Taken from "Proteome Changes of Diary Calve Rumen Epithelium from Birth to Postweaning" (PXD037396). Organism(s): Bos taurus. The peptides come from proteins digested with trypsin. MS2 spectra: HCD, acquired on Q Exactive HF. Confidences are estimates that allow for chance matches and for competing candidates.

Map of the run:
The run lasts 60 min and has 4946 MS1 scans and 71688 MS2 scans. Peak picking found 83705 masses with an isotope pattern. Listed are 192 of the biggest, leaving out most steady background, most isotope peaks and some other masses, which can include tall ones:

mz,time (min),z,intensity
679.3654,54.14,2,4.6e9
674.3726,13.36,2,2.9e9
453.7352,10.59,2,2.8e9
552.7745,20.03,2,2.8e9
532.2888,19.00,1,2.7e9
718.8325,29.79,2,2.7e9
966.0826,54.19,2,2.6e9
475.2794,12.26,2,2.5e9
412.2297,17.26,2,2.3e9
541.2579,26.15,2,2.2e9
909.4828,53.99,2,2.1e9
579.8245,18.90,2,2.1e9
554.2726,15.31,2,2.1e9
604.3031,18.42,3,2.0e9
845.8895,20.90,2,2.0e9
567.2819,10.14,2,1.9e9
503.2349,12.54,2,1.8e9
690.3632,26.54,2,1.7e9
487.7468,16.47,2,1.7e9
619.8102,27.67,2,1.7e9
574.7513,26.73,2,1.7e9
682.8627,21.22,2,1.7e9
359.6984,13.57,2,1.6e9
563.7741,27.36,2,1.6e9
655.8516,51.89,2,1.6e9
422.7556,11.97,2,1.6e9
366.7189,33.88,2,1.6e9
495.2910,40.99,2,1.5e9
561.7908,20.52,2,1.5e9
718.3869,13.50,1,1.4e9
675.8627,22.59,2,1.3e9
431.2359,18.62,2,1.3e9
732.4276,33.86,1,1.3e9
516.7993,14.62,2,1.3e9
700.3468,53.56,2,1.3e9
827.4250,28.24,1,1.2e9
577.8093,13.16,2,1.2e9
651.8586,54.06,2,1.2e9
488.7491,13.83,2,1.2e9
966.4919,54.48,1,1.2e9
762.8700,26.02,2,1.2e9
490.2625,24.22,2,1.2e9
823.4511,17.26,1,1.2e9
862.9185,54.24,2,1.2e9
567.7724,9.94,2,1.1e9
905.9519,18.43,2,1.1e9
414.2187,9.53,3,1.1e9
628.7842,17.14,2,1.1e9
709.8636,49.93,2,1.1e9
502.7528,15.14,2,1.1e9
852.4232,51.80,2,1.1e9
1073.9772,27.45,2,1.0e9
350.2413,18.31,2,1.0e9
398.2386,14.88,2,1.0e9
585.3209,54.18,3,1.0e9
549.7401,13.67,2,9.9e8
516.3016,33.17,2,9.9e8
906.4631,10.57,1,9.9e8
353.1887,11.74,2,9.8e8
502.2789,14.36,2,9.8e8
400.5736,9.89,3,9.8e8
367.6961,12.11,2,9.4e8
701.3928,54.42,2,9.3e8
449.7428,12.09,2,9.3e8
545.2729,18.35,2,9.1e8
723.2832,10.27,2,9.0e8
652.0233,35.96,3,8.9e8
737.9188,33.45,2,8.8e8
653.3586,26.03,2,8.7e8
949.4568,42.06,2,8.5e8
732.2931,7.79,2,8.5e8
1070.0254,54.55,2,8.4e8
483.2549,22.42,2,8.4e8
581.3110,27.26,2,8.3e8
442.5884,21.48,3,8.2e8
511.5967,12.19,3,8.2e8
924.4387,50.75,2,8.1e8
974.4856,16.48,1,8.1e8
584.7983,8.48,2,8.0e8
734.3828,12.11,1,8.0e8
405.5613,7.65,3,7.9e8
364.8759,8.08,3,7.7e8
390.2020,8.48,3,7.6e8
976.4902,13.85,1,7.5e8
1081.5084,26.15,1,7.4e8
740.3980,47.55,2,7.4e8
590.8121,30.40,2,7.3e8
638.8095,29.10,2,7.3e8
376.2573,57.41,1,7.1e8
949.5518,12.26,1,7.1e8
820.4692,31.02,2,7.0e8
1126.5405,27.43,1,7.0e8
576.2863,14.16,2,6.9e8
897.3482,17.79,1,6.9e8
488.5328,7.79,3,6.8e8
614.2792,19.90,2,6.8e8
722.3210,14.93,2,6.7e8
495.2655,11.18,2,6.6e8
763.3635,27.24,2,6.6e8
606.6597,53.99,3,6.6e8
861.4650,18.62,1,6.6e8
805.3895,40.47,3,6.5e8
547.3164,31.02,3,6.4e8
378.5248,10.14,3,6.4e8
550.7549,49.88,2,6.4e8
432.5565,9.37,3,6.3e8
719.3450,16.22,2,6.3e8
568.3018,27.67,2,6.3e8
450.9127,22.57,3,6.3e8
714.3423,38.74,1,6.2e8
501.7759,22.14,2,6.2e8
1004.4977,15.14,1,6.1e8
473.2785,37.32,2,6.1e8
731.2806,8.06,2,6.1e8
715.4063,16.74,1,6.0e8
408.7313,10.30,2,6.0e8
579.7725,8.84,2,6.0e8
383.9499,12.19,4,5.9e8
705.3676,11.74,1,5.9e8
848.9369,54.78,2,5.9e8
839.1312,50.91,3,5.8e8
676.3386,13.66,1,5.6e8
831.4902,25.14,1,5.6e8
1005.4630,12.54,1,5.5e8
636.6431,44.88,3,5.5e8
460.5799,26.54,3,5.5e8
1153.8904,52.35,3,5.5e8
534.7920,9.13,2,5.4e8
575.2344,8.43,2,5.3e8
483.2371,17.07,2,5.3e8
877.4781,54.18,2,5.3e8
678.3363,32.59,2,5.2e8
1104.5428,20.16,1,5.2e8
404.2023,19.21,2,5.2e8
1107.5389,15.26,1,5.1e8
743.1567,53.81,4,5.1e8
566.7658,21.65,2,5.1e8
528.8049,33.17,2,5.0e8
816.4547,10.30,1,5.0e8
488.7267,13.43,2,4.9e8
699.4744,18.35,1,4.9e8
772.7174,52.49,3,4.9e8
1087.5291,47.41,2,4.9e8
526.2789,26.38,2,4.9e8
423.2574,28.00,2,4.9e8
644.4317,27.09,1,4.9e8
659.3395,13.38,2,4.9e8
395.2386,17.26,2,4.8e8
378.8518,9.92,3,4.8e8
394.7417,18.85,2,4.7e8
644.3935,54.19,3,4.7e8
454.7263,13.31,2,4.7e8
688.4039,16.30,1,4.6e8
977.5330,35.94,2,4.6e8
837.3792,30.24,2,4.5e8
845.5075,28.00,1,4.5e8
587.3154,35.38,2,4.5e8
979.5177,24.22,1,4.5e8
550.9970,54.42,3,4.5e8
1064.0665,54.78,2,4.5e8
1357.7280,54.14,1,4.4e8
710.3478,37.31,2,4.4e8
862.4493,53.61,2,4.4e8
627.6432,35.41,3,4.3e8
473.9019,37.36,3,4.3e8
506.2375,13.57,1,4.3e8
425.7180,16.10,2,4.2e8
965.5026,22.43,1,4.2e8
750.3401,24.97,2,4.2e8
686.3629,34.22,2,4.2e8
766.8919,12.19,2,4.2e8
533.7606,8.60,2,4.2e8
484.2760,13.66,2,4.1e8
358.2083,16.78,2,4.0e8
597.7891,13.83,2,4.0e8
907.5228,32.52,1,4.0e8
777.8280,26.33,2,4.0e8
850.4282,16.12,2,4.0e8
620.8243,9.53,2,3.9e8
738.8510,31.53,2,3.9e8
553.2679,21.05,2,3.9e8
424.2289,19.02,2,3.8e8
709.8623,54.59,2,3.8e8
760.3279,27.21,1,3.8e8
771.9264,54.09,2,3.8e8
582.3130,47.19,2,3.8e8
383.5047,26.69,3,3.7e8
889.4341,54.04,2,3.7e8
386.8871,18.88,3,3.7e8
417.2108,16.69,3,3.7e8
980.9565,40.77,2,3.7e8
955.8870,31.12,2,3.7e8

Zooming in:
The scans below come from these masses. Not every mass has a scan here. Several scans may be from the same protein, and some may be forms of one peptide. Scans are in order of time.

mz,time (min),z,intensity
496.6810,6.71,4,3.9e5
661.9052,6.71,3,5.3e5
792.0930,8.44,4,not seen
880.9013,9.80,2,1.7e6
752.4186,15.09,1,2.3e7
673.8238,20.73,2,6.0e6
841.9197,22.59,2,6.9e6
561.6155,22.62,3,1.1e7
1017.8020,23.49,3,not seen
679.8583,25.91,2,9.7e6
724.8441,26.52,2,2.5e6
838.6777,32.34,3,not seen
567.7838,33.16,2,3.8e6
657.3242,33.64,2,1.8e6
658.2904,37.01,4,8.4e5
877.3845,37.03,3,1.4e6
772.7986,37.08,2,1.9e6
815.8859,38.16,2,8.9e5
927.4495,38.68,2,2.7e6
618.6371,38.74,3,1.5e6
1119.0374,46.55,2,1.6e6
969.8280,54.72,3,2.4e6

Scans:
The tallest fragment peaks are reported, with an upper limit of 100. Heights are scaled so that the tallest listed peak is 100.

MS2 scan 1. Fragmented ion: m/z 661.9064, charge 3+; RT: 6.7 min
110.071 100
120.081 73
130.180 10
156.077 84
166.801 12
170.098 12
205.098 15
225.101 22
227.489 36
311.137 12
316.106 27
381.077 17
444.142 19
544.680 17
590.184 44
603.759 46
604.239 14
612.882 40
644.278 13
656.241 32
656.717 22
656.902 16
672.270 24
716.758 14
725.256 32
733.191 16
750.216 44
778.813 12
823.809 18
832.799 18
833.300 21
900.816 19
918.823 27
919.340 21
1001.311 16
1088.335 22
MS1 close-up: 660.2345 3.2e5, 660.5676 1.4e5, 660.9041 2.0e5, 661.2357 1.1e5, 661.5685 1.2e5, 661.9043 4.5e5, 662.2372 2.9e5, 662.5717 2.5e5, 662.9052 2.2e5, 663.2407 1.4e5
Fragment ions: y1+ at 156.077, y2+ at 316.106, y5+ at 590.184, y6+ at 750.216, y7++ at 444.142, y9+ at 1001.311, y10+ at 1088.335, y10++ at 544.680, y12++ at 656.717, y13++ at 725.256, y15++ at 832.799, y17++ at 918.823, y17+++ at 612.882, b2+ at 205.098, b6+ at 672.270, a6+ at 644.278, precursor-NH3+++ at 656.241, internal-HS at 225.101, immonium H at 110.071, immonium F at 120.081, y15++ isotope at 833.300
Possible sequences:
1) FGDSQHSHSGGHC(cam)GGC(cam)C(cam)H (high)
From: N-alpha-acetyltransferase 40 (NAA40, F6REB9)

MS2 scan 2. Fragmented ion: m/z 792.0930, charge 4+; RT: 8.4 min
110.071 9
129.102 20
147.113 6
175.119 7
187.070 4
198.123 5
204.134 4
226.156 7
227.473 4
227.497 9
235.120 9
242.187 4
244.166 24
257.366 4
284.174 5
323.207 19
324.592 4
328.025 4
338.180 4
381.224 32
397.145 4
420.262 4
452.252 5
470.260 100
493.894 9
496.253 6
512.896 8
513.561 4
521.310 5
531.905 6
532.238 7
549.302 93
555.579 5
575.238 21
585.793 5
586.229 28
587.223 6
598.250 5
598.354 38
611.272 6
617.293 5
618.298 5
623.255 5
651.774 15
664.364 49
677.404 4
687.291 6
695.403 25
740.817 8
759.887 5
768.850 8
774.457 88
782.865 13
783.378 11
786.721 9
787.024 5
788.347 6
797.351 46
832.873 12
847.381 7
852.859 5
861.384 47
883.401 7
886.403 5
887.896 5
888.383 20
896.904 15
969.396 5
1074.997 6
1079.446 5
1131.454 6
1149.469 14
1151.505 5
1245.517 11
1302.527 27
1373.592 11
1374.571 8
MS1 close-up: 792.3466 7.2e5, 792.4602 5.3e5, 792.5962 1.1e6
Fragment ions: y1+ at 147.113, y2+ at 284.174, y3+ at 381.224, y4+ at 496.253, y5+ at 611.272, y7+ at 888.383, y10+ at 1131.454, y12+ at 1245.517, y12++ at 623.255, y13+ at 1302.527, y13++ at 651.774, y14+ at 1373.592, y14++ at 687.291, b2+ at 242.187, b17+++ at 493.894, b18++ at 768.850, b18+++ at 512.896, b19++ at 797.351, b19+++ at 531.905, b20++ at 832.873, b20+++ at 555.579, b21++ at 861.384, b22++ at 896.904, y1-H2O+ at 129.102, y11-NH3++ at 586.229, b10-NH3++ at 532.238, b13-H2O++ at 617.293, b19-H2O++ at 788.347, b21-NH3++ at 852.859, b22-H2O++ at 887.896, immonium H at 110.071
Possible sequences:
1) LKTDNAGDQHGGGGGGGGGAGAAGGGGGENYDDPHK (fairly high)
From: Heterogeneous nuclear ribonucleoprotein L (HNRNPL, A0AAA9T365)

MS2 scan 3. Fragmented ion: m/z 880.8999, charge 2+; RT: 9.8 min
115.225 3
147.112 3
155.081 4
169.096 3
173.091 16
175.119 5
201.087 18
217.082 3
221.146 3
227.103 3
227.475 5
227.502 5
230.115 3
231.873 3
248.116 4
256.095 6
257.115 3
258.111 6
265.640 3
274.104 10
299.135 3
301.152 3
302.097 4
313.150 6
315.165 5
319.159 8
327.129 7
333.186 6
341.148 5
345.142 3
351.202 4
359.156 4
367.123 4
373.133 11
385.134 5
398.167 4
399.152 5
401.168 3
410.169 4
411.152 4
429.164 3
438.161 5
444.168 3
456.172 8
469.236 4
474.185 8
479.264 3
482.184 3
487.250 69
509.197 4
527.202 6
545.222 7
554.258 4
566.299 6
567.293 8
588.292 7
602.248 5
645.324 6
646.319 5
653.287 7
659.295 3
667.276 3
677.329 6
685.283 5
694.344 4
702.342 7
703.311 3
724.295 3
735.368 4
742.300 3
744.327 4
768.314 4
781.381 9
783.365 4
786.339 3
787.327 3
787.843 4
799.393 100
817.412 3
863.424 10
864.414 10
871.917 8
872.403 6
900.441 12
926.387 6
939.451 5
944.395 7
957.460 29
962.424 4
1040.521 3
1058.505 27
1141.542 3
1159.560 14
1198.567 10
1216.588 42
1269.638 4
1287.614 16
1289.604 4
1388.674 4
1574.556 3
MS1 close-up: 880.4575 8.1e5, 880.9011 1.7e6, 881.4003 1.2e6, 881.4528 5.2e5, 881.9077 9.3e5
Fragment ions: y1+ at 147.112, y3+ at 319.159, y5+ at 487.250, y6+ at 588.292, y7+ at 645.324, y8+ at 702.342, y9+ at 799.393, y10+ at 900.441, y11+ at 957.460, y12+ at 1058.505, y13+ at 1159.560, y14+ at 1216.588, y15+ at 1287.614, y16+ at 1388.674, b2+ at 201.087, b3+ at 258.111, b4+ at 373.133, b5+ at 474.185, b6+ at 545.222, b7+ at 602.248, b11+ at 962.424, y3-H2O+ at 301.152, y5-H2O+ at 469.236, y9-H2O+ at 781.381, y11-H2O+ at 939.451, y12-H2O+ at 1040.521, y13-H2O+ at 1141.542, y14-H2O+ at 1198.567, b5-H2O+ at 456.172, b6-H2O+ at 527.202, b8-H2O+ at 685.283, b9-H2O+ at 786.339, b11-H2O+ at 944.395, a2+ at 173.091, a3+ at 230.115, a4+ at 345.142, precursor-NH3++ at 872.403, internal-PG at 155.081, internal-PA at 169.096, internal-DT at 217.082, internal-GDT-H2O at 256.095, internal-GDT at 274.104, internal-EGD at 302.097, internal-GTPG at 313.150, internal-PAGD at 341.148
Possible sequences:
1) AEGDTAGTTGTPGGTPAGDK (high)
From: SWI/SNF-related matrix-associated actin-dependent regulator of chromatin subfamily D member 2 (SMARCD2, E1BJD1)

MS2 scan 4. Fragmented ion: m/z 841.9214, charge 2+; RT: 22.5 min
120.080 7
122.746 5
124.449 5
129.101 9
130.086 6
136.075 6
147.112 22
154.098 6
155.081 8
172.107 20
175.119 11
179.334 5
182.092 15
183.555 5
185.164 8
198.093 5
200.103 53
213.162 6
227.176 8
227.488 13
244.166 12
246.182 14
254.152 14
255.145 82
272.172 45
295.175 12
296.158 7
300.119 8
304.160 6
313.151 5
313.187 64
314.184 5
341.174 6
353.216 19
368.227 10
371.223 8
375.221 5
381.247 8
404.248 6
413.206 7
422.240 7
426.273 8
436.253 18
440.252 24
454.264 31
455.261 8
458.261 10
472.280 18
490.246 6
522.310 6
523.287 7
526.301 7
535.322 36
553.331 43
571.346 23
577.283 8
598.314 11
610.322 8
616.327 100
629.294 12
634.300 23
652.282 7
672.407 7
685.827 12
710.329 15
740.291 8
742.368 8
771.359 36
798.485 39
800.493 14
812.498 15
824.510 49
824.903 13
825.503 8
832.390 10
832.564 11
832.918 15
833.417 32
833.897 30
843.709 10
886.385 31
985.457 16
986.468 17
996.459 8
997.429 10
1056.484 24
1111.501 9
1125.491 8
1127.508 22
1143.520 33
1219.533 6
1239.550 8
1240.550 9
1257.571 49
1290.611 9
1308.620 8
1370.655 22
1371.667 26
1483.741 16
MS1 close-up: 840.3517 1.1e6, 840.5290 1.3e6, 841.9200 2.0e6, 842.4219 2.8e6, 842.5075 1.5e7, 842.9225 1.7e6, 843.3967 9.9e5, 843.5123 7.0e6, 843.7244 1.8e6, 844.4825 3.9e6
Fragment ions: y1+ at 147.112, y2+ at 246.182, y3+ at 375.221, y4+ at 490.246, y5+ at 577.283, y6+ at 634.300, y7+ at 771.359, y8+ at 886.385, y9+ at 985.457, y10+ at 1056.484, y11+ at 1143.520, y12+ at 1257.571, y12++ at 629.294, y13+ at 1370.655, y13++ at 685.827, y14+ at 1483.741, y14++ at 742.368, b2+ at 200.103, b3+ at 313.187, b4+ at 426.273, b13+ at 1308.620, y1-H2O+ at 129.101, y1-NH3+ at 130.086, y12-H2O+ at 1239.550, y12-NH3+ at 1240.550, b2-H2O+ at 182.092, b3-H2O+ at 295.175, b3-NH3+ at 296.158, b5-H2O+ at 522.310, b5-NH3+ at 523.287, b6-NH3+ at 610.322, b13-H2O+ at 1290.611, b14-H2O++ at 710.329, a2+ at 172.107, precursor-H2O++ at 832.918, precursor-NH3++ at 833.417, y9+ isotope at 986.468, y13+ isotope at 1371.667
Possible sequences:
1) QALLNSAVDHGSDEVK (high)
From: T-complex protein 1 subunit beta (CCT2, Q3ZBH0)

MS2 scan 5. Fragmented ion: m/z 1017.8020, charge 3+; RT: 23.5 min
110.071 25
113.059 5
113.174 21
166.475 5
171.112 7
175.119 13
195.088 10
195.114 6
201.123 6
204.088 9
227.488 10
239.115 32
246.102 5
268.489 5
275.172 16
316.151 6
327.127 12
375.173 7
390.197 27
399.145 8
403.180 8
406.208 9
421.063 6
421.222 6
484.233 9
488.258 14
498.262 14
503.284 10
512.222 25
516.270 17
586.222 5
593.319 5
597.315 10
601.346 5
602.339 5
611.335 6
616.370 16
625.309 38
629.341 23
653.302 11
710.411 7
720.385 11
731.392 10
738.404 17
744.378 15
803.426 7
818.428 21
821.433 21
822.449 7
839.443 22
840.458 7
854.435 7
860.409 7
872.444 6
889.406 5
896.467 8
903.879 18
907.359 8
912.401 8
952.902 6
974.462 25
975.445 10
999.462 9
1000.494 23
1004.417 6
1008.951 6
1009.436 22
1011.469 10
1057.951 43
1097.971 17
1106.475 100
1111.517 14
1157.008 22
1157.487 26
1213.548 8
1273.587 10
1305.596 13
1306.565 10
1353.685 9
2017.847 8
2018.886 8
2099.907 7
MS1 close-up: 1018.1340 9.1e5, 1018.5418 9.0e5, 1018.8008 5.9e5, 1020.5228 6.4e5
Fragment ions: y1+ at 175.119, y6+ at 629.341, y8+ at 860.409, y9+ at 974.462, y10+ at 1111.517, y12+ at 1305.596, y12++ at 653.302, y16++ at 903.879, y18+ at 2017.847, y18++ at 1009.436, y19++ at 1057.951, y20++ at 1106.475, y21++ at 1157.008, y22++ at 1213.548, b2+ at 239.115, b3+ at 399.145, b4+ at 512.222, b5+ at 625.309, b6+ at 738.404, b7+ at 839.443, y6-H2O+ at 611.335, y20-NH3++ at 1097.971, b6-H2O+ at 720.385, b7-H2O+ at 821.433, a4+ at 484.233, a6+ at 710.411, precursor-H2O+++ at 1011.469, internal-GH at 195.088, internal-PP at 195.114, internal-TC(cam)I at 375.173, internal-PPPN at 406.208, internal-TC(cam)IL at 488.258, immonium H at 110.071
Possible sequences:
1) HTC(cam)ILITPPPNPC(cam)EDGHHNC(cam)APASQAR with an M+1 precursor (high)
From: Nidogen-2 (NID2, A7E306)

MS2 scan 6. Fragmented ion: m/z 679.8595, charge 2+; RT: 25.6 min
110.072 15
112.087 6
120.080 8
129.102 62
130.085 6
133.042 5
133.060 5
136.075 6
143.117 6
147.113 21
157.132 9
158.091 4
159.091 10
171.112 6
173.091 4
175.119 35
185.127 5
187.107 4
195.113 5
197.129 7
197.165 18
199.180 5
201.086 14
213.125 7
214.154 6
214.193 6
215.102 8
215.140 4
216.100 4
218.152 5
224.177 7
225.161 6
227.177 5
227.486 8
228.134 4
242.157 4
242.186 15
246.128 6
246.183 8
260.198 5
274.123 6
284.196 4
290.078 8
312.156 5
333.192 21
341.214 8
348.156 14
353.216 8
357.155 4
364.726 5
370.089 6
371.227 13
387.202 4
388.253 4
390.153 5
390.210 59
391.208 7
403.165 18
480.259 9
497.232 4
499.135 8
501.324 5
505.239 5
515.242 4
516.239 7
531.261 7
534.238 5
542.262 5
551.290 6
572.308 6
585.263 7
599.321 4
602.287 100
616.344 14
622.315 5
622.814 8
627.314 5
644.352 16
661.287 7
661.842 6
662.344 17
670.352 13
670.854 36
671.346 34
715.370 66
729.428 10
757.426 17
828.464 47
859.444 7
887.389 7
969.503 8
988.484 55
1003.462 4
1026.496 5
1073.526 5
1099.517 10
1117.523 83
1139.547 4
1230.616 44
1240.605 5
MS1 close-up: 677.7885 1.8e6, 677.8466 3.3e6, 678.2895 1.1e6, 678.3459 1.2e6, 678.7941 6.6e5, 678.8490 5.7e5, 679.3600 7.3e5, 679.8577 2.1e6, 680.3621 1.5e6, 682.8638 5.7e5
Fragment ions: y1+ at 175.119, y3+ at 333.192, y4+ at 390.210, y5+ at 505.239, y6+ at 602.287, y7+ at 715.370, y8+ at 828.464, y9+ at 988.484, y10+ at 1117.523, y11+ at 1230.616, b2+ at 242.186, b3+ at 371.227, b4+ at 531.261, b5+ at 644.352, b6+ at 757.426, b8+ at 969.503, y1-NH3+ at 158.091, y6-NH3+ at 585.263, y10-H2O+ at 1099.517, b2-H2O+ at 224.177, b2-NH3+ at 225.161, b3-H2O+ at 353.216, b5-NH3+ at 627.314, a2+ at 214.193, a5+ at 616.344, a6+ at 729.428, precursor-H2O++ at 670.854, precursor-NH3++ at 671.346, internal-IL-CO at 199.180, internal-GTG at 216.100, internal-IL at 227.177, internal-C(cam)I-CO at 246.128, internal-C(cam)I at 274.123, internal-EC(cam) at 290.078, internal-LEC(cam) at 403.165, immonium R-NH3 at 112.087, immonium C(cam) at 133.042
Possible sequences:
1) KLEC(cam)ILPDGTGR (high)
From: Nidogen-2 (NID2, A7E306)

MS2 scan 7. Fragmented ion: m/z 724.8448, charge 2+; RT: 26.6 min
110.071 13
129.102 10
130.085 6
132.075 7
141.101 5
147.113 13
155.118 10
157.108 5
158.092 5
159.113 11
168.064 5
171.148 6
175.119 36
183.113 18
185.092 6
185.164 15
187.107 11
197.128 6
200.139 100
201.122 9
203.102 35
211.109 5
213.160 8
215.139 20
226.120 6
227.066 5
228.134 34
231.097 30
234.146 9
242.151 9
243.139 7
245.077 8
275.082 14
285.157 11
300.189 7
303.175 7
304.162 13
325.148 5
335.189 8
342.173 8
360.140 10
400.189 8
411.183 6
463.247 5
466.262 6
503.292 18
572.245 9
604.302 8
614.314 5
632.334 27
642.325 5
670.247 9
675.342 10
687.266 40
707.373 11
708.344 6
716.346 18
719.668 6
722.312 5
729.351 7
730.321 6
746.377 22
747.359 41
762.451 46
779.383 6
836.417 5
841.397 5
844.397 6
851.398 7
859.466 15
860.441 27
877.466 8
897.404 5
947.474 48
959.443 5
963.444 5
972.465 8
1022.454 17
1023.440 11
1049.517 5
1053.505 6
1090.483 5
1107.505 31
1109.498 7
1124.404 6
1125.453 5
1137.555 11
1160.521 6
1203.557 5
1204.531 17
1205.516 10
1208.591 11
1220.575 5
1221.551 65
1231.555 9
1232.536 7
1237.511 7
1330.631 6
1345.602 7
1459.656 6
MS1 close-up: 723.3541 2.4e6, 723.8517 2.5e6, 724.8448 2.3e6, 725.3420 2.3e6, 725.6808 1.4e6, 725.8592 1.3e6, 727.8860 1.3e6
Fragment ions: y1+ at 175.119, y2+ at 303.175, y4+ at 503.292, y5+ at 632.334, y6+ at 747.359, y7+ at 860.441, y8+ at 947.474, y9+ at 1107.505, y10+ at 1221.551, b2+ at 228.134, b3+ at 342.173, y1-H2O+ at 157.108, y1-NH3+ at 158.092, y5-H2O+ at 614.314, y6-H2O+ at 729.351, y9-NH3+ at 1090.483, y10-H2O+ at 1203.557, y10-NH3+ at 1204.531, b2-NH3+ at 211.109, b3-NH3+ at 325.148, a2+ at 200.139
Possible sequences:
1) NINC(cam)SIDESLQR (high)
From: Hydroxymethylglutaryl-CoA lyase, mitochondrial (HMGCL, Q29448)

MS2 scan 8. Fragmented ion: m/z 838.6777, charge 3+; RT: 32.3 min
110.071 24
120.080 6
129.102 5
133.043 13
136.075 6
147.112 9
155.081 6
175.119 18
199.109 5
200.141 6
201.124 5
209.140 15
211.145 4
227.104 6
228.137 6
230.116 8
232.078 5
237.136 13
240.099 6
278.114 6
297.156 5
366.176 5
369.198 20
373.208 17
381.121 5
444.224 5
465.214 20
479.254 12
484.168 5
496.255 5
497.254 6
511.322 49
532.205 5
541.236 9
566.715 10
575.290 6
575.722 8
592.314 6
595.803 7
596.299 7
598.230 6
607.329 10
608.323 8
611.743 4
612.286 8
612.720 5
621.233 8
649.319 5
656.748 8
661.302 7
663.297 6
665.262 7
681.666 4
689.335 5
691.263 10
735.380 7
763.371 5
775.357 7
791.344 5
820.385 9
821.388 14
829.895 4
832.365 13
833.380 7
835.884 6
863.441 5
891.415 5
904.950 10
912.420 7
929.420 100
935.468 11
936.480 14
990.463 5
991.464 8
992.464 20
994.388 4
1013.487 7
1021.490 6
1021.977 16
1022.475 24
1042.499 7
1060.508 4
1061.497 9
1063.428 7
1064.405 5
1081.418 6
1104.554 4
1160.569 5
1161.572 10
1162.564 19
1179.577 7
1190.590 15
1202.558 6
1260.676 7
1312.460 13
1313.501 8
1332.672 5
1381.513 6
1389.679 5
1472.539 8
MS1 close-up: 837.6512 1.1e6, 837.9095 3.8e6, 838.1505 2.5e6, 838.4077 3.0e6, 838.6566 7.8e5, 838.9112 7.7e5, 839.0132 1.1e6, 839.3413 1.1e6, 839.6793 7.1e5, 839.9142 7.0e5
Fragment ions: y1+ at 175.119, y3+ at 369.198, y6+ at 612.286, y7+ at 775.357, y8+ at 832.365, y9+ at 929.420, y9++ at 465.214, y10+ at 1042.499, y11+ at 1202.558, b9+ at 994.388, b10+ at 1081.418, b11++ at 621.233, b12+ at 1312.460, b12++ at 656.748, b13+ at 1472.539, b10-H2O++ at 532.205, b20-H2O++ at 1064.405, immonium H at 110.071, immonium F at 120.080, immonium C(cam) at 133.043, immonium Y at 136.075
Possible sequences:
1) C(pyrocam)IHHGDGSFSC(cam)AC(cam)LPGYAGDGHR (medium)
From: Nidogen-2 (NID2, A7E306), if the peptide is right

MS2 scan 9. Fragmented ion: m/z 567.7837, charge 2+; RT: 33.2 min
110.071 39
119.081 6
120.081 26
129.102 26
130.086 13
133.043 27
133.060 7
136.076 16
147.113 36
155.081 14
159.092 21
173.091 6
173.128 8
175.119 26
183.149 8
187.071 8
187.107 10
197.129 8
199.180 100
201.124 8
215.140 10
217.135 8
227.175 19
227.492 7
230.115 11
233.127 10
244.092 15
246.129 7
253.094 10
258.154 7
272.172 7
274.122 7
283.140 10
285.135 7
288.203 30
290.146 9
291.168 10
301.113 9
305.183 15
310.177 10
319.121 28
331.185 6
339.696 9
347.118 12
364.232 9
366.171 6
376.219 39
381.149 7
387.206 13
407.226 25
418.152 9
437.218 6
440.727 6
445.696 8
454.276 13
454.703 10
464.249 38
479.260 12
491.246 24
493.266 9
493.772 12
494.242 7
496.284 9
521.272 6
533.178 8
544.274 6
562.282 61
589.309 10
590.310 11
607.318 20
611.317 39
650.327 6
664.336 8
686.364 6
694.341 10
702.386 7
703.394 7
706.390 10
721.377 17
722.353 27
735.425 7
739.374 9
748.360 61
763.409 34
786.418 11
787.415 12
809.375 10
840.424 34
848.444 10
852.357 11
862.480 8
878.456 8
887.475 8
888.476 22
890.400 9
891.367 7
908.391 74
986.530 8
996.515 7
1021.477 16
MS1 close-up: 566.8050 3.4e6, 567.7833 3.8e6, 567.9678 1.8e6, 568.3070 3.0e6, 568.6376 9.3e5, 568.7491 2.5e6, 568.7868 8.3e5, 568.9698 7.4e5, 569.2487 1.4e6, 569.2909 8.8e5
Fragment ions: y1+ at 147.113, y3+ at 305.183, y4+ at 376.219, y5+ at 491.246, y5++ at 246.129, y6+ at 562.282, y7+ at 748.360, y8+ at 908.391, y8++ at 454.703, y9+ at 1021.477, b2+ at 227.175, b3+ at 387.206, y1-H2O+ at 129.102, y1-NH3+ at 130.086, y6-H2O+ at 544.274, y7-NH3++ at 366.171, y8-NH3+ at 891.367, y8-H2O++ at 445.696, a2+ at 199.180, internal-AGT at 230.115, internal-DAG at 244.092, internal-C(cam)WA at 418.152, internal-C(cam)WAD at 533.178, immonium C(cam) at 133.043, immonium W at 159.092
Possible sequences:
1) LLC(cam)WADAGTK (high)
From: Nidogen-2 (NID2, A7E306)
Probably co-isolated: LLHDQVGVTQFGPYK/3 at m/z 567.97, with y2+ at 310.177, b3+ at 364.232, y3+ at 407.226, y4+ at 464.249, b4+ at 479.260, b5+ at 607.318, y5+ at 611.317, b6+ at 706.390, y6+ at 739.374, b7+ at 763.409, y7+ at 840.424, b8+ at 862.480, y9+ at 996.515

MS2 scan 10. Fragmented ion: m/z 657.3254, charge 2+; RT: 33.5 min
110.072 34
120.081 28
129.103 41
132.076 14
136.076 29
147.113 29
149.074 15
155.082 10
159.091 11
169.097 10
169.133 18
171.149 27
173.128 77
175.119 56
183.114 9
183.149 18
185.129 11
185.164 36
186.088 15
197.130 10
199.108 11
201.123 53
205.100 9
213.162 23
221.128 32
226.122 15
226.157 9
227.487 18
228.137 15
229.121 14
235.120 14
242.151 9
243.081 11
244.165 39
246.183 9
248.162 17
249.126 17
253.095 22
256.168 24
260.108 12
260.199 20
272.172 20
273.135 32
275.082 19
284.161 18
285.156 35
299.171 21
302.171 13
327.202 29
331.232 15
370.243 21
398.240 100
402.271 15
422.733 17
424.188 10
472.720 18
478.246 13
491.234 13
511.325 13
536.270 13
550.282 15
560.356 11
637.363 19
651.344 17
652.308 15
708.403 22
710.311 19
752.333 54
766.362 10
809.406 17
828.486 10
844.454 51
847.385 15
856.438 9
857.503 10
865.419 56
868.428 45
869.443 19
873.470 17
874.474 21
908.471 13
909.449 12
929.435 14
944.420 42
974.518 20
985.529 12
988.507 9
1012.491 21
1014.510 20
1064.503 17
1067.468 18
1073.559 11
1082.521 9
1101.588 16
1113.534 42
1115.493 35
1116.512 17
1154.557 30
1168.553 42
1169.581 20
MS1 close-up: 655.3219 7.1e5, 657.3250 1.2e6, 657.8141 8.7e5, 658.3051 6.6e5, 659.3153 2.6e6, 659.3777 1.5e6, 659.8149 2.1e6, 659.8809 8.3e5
Fragment ions: y1+ at 175.119, y6+ at 752.333, y7+ at 865.419, y8+ at 1012.491, y9+ at 1113.534, b2+ at 201.123, b3+ at 302.171, b2-H2O+ at 183.114, b3-H2O+ at 284.161, a2+ at 173.128, immonium F at 120.081
Possible sequences:
1) SITFLSQC(cam)TTR (high)
From: Inositol 1,4,5-triphosphate receptor associated 2 (IRAG2, A0AAA9SWH1)

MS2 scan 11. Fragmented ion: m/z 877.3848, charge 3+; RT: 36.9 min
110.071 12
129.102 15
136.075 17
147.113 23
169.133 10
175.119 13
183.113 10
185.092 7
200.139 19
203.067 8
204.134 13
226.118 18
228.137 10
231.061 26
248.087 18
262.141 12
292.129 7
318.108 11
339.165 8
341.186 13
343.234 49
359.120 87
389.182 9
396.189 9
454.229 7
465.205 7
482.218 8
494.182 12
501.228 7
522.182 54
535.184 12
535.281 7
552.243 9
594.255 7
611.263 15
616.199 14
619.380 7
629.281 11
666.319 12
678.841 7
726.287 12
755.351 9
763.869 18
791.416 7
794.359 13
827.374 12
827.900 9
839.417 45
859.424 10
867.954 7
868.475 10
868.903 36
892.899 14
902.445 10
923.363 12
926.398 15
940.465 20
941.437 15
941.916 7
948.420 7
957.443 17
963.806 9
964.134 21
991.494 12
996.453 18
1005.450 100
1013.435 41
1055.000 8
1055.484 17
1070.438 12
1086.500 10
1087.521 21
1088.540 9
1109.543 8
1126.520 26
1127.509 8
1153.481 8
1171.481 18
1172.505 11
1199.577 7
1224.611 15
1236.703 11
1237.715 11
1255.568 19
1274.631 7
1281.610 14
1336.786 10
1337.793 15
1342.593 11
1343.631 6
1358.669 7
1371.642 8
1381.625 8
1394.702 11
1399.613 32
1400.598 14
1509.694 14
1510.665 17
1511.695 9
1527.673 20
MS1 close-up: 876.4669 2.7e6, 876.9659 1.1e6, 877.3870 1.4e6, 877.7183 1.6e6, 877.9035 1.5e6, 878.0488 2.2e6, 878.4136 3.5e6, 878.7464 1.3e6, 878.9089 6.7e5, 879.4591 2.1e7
Fragment ions: y1+ at 147.113, y2+ at 204.134, y4+ at 501.228, y5+ at 629.281, y7+ at 839.417, y8+ at 940.465, y9+ at 1087.521, y11+ at 1281.610, y12+ at 1394.702, y15++ at 892.899, y17++ at 1005.450, b2+ at 231.061, b3+ at 359.120, b4+ at 522.182, y1-H2O+ at 129.102, y16-NH3++ at 948.420, y17-H2O++ at 996.453, y19-H2O++ at 1127.509, a2+ at 203.067, internal-PQC(cam)DD at 616.199, immonium H at 110.071, immonium Y at 136.075
Possible sequences:
1) DDQYVPQC(cam)DDLGHFTPLQC(cam)HGK (high)
From: Nidogen-2 (NID2, A7E306)

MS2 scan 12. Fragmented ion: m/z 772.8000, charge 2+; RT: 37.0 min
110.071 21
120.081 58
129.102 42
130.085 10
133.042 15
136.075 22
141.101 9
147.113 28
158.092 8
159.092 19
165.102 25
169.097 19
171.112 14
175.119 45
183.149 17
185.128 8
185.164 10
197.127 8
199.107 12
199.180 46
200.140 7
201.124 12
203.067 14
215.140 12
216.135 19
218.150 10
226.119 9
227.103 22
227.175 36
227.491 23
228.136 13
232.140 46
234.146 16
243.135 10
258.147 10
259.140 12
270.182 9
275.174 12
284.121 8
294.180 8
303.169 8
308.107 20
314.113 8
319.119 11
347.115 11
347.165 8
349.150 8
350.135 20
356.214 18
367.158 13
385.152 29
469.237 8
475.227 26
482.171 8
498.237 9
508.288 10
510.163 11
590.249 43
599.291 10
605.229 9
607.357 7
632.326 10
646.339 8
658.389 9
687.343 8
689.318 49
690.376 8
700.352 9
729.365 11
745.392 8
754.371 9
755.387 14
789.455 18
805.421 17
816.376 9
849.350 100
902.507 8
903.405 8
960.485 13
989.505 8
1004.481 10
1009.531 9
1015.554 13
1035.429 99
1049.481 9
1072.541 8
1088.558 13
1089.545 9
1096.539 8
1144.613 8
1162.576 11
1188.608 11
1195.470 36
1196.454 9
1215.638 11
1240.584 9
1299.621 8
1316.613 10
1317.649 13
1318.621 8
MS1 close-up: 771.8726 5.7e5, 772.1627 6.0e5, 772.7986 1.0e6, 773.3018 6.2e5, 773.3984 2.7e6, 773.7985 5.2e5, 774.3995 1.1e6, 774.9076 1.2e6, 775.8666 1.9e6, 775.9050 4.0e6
Fragment ions: y1+ at 175.119, y2+ at 232.140, y3+ at 347.165, y4+ at 475.227, y5+ at 590.249, y6+ at 689.318, y7+ at 849.350, y8+ at 1035.429, y9+ at 1195.470, b2+ at 203.067, b3+ at 350.135, b4+ at 510.163, y1-NH3+ at 158.092, a4+ at 482.171, immonium F at 120.081, immonium C(cam) at 133.042, immonium W at 159.092
Possible sequences:
1) SDFC(cam)WC(cam)VDQDGR (high)
From: Nidogen-2 (NID2, A7E306)

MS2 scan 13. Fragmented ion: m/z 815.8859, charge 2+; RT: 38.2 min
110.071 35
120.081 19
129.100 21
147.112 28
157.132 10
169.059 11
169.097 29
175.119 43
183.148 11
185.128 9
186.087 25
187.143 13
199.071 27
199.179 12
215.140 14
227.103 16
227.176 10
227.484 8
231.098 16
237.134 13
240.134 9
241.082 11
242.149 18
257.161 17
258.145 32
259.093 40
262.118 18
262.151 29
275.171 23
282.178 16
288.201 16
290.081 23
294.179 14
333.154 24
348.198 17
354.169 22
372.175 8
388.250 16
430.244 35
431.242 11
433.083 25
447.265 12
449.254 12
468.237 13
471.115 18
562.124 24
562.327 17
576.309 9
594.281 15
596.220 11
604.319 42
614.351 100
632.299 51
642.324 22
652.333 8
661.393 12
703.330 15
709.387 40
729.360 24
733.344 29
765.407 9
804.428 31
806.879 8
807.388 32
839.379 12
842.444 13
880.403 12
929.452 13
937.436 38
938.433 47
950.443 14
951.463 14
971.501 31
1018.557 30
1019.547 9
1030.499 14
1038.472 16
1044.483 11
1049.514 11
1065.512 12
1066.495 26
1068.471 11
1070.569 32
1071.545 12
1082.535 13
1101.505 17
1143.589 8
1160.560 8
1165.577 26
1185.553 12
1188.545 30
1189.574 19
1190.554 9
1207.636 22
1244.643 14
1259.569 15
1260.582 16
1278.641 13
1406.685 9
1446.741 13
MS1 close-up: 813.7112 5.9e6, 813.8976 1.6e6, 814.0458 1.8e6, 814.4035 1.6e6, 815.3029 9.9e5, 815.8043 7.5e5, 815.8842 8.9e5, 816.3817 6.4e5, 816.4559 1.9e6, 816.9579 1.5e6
Fragment ions: y1+ at 147.112, y3+ at 430.244, y5+ at 642.324, y6+ at 729.360, y7+ at 842.444, y9+ at 1044.483, y10+ at 1101.505, y11+ at 1188.545, y12+ at 1259.569, b2+ at 259.093, b3+ at 372.175, y1-H2O+ at 129.100, b2-H2O+ at 241.082, b3-H2O+ at 354.169, b11-H2O+ at 1068.471, a2+ at 231.098, precursor-H2O++ at 806.879, y12+ isotope at 1260.582
Possible sequences:
1) EELASGDSLSPDPWK (high)
From: Afadin (AFDN, A0A3Q1M9W3)

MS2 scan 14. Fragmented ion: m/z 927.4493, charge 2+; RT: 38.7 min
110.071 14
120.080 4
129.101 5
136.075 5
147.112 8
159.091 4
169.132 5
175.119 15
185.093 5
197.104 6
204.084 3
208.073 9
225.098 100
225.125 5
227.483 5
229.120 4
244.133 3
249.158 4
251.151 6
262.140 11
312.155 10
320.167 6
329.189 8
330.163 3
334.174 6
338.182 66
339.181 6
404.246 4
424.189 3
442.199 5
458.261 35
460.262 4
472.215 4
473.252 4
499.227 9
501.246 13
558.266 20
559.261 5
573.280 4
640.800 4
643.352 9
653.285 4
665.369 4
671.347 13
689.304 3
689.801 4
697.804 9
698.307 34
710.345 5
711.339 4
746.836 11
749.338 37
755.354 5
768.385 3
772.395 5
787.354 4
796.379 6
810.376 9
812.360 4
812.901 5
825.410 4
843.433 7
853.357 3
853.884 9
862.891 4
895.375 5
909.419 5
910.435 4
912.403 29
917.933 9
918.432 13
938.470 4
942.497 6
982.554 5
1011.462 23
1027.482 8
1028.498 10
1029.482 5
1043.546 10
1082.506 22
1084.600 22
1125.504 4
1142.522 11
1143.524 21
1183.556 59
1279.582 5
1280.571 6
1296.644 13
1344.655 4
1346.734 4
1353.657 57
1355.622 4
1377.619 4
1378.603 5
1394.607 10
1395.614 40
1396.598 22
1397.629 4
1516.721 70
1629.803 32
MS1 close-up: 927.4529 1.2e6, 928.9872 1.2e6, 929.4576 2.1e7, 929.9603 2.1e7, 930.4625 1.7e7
Fragment ions: y1+ at 175.119, y3+ at 329.189, y6+ at 749.338, y7+ at 912.403, y8+ at 1011.462, y9+ at 1082.506, y10+ at 1183.556, y11+ at 1296.644, y12+ at 1353.657, y13+ at 1516.721, y14+ at 1629.803, b2+ at 225.098, b3+ at 338.182, b4+ at 501.246, b5+ at 558.266, b6+ at 671.347, b7+ at 772.395, b8+ at 843.433, b9+ at 942.497, y7-NH3+ at 895.375, b3-H2O+ at 320.167, a2+ at 197.104, a4+ at 473.252, a6+ at 643.352, precursor-H2O++ at 918.432, internal-HL at 251.151, internal-LYG at 334.174, internal-YPY at 424.189, immonium H at 110.071, immonium Y at 136.075
Possible sequences:
1) SHLYGITAVYPYC(cam)PGR (high)
From: Nidogen-2 (NID2, A7E306)

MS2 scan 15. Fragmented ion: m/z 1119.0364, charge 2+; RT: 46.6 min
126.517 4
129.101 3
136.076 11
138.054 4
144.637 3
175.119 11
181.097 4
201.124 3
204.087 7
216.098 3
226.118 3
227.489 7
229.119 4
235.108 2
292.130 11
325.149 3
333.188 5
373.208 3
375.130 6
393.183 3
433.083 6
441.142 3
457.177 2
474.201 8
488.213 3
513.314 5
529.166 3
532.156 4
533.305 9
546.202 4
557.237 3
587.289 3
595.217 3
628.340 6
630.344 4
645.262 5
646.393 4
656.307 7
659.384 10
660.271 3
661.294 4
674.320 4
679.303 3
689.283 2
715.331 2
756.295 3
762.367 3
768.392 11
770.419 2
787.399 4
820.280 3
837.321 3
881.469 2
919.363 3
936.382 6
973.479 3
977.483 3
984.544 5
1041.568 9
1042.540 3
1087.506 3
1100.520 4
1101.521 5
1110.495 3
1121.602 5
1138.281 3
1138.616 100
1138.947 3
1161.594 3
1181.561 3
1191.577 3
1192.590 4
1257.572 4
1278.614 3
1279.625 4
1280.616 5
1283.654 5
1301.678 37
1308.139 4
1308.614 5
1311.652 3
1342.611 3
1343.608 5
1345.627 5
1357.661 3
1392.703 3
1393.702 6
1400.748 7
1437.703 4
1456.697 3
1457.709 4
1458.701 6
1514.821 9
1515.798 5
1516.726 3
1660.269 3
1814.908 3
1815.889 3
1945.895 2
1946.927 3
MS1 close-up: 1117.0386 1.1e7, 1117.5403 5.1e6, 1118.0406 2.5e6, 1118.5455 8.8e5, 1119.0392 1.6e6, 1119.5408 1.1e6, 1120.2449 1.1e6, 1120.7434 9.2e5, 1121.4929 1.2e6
Fragment ions: y1+ at 175.119, y6+ at 659.384, y9+ at 984.544, y10+ at 1041.568, y11+ at 1138.616, y12+ at 1301.678, y13+ at 1400.748, y14+ at 1514.821, y17+ at 1814.908, y18++ at 973.479, b2+ at 292.130, b5+ at 595.217, b7+ at 837.321, b8+ at 936.382, y11-NH3+ at 1121.602, y12-H2O+ at 1283.654, b7-NH3+ at 820.280, b8-NH3+ at 919.363, internal-ID-CO at 201.124, internal-ID at 229.119, immonium Y at 136.076
Possible sequences:
1) YQMGDQNVYPGPIDNSGLLR (high)
From: Ubiquitin carboxyl-terminal hydrolase 15 (USP15, Q2HJE4)

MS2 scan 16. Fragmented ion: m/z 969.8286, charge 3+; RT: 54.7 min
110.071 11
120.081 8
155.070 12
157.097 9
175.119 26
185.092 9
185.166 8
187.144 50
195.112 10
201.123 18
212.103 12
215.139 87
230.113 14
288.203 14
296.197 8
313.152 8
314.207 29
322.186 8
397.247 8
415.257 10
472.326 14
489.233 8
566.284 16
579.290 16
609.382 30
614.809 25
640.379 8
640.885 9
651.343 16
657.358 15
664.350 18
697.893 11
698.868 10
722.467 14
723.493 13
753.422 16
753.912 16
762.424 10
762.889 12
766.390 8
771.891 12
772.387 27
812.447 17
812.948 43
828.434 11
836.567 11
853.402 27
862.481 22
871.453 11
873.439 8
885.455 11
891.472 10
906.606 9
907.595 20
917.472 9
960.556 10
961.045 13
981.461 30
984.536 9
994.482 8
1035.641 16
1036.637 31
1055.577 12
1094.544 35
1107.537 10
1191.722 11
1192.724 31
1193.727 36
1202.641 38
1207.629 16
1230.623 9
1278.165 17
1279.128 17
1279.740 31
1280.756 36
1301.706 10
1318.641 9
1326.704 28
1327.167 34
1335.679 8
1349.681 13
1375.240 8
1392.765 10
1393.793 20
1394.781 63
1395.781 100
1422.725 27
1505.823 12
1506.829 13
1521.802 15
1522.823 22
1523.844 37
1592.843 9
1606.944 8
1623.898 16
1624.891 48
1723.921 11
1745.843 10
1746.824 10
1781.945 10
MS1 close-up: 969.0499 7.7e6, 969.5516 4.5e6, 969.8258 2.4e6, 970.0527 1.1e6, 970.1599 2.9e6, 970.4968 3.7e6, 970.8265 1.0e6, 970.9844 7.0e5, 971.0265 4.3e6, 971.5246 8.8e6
Fragment ions: y1+ at 175.119, y2+ at 322.186, y5+ at 651.343, y7+ at 853.402, y8+ at 981.461, y9+ at 1094.544, y10+ at 1207.629, y11+ at 1335.679, y12+ at 1422.725, y13+ at 1521.802, y14+ at 1592.843, immonium H at 110.071, immonium F at 120.081
Possible sequences:
1) SAPPPLAAC(cam)LAHEAVSQLLQSDLSEFR (fairly high)
From: Protein phosphatase 1F (PPM1F, E1BF95)

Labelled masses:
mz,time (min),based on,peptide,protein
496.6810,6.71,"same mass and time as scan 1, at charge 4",FGDSQHSHSGGHC(cam)GGC(cam)C(cam)H,NAA40
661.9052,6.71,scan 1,FGDSQHSHSGGHC(cam)GGC(cam)C(cam)H,NAA40
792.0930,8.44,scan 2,LKTDNAGDQHGGGGGGGGGAGAAGGGGGENYDDPHK,HNRNPL
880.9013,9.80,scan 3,AEGDTAGTTGTPGGTPAGDK,SMARCD2
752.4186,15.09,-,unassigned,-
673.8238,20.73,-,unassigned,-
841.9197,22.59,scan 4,QALLNSAVDHGSDEVK,CCT2
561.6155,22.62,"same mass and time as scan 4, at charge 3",QALLNSAVDHGSDEVK,CCT2
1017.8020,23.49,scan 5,HTC(cam)ILITPPPNPC(cam)EDGHHNC(cam)APASQAR with an M+1 precursor,NID2
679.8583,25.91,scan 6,KLEC(cam)ILPDGTGR,NID2
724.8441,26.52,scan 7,NINC(cam)SIDESLQR,HMGCL
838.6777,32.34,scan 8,C(pyrocam)IHHGDGSFSC(cam)AC(cam)LPGYAGDGHR (uncertain),"NID2, if the peptide is right"
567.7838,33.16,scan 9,LLC(cam)WADAGTK,NID2
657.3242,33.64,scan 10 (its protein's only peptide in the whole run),SITFLSQC(cam)TTR,IRAG2 (rests on one peptide)
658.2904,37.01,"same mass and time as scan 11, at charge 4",DDQYVPQC(cam)DDLGHFTPLQC(cam)HGK,NID2
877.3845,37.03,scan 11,DDQYVPQC(cam)DDLGHFTPLQC(cam)HGK,NID2
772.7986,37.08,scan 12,SDFC(cam)WC(cam)VDQDGR,NID2
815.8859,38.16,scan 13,EELASGDSLSPDPWK,AFDN
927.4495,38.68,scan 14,SHLYGITAVYPYC(cam)PGR,NID2
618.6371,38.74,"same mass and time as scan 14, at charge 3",SHLYGITAVYPYC(cam)PGR,NID2
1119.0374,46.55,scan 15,YQMGDQNVYPGPIDNSGLLR,USP15
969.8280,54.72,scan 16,SAPPPLAAC(cam)LAHEAVSQLLQSDLSEFR,PPM1F

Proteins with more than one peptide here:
- Scans 5, 6, 9, 11, 12 and 14: 6 peptides of Nidogen-2 (NID2, A7E306). These scans cover residues 849-875, 967-1000, 1218-1239 and 1289-1304 of its 1305 residues. Scan 8 may belong here too.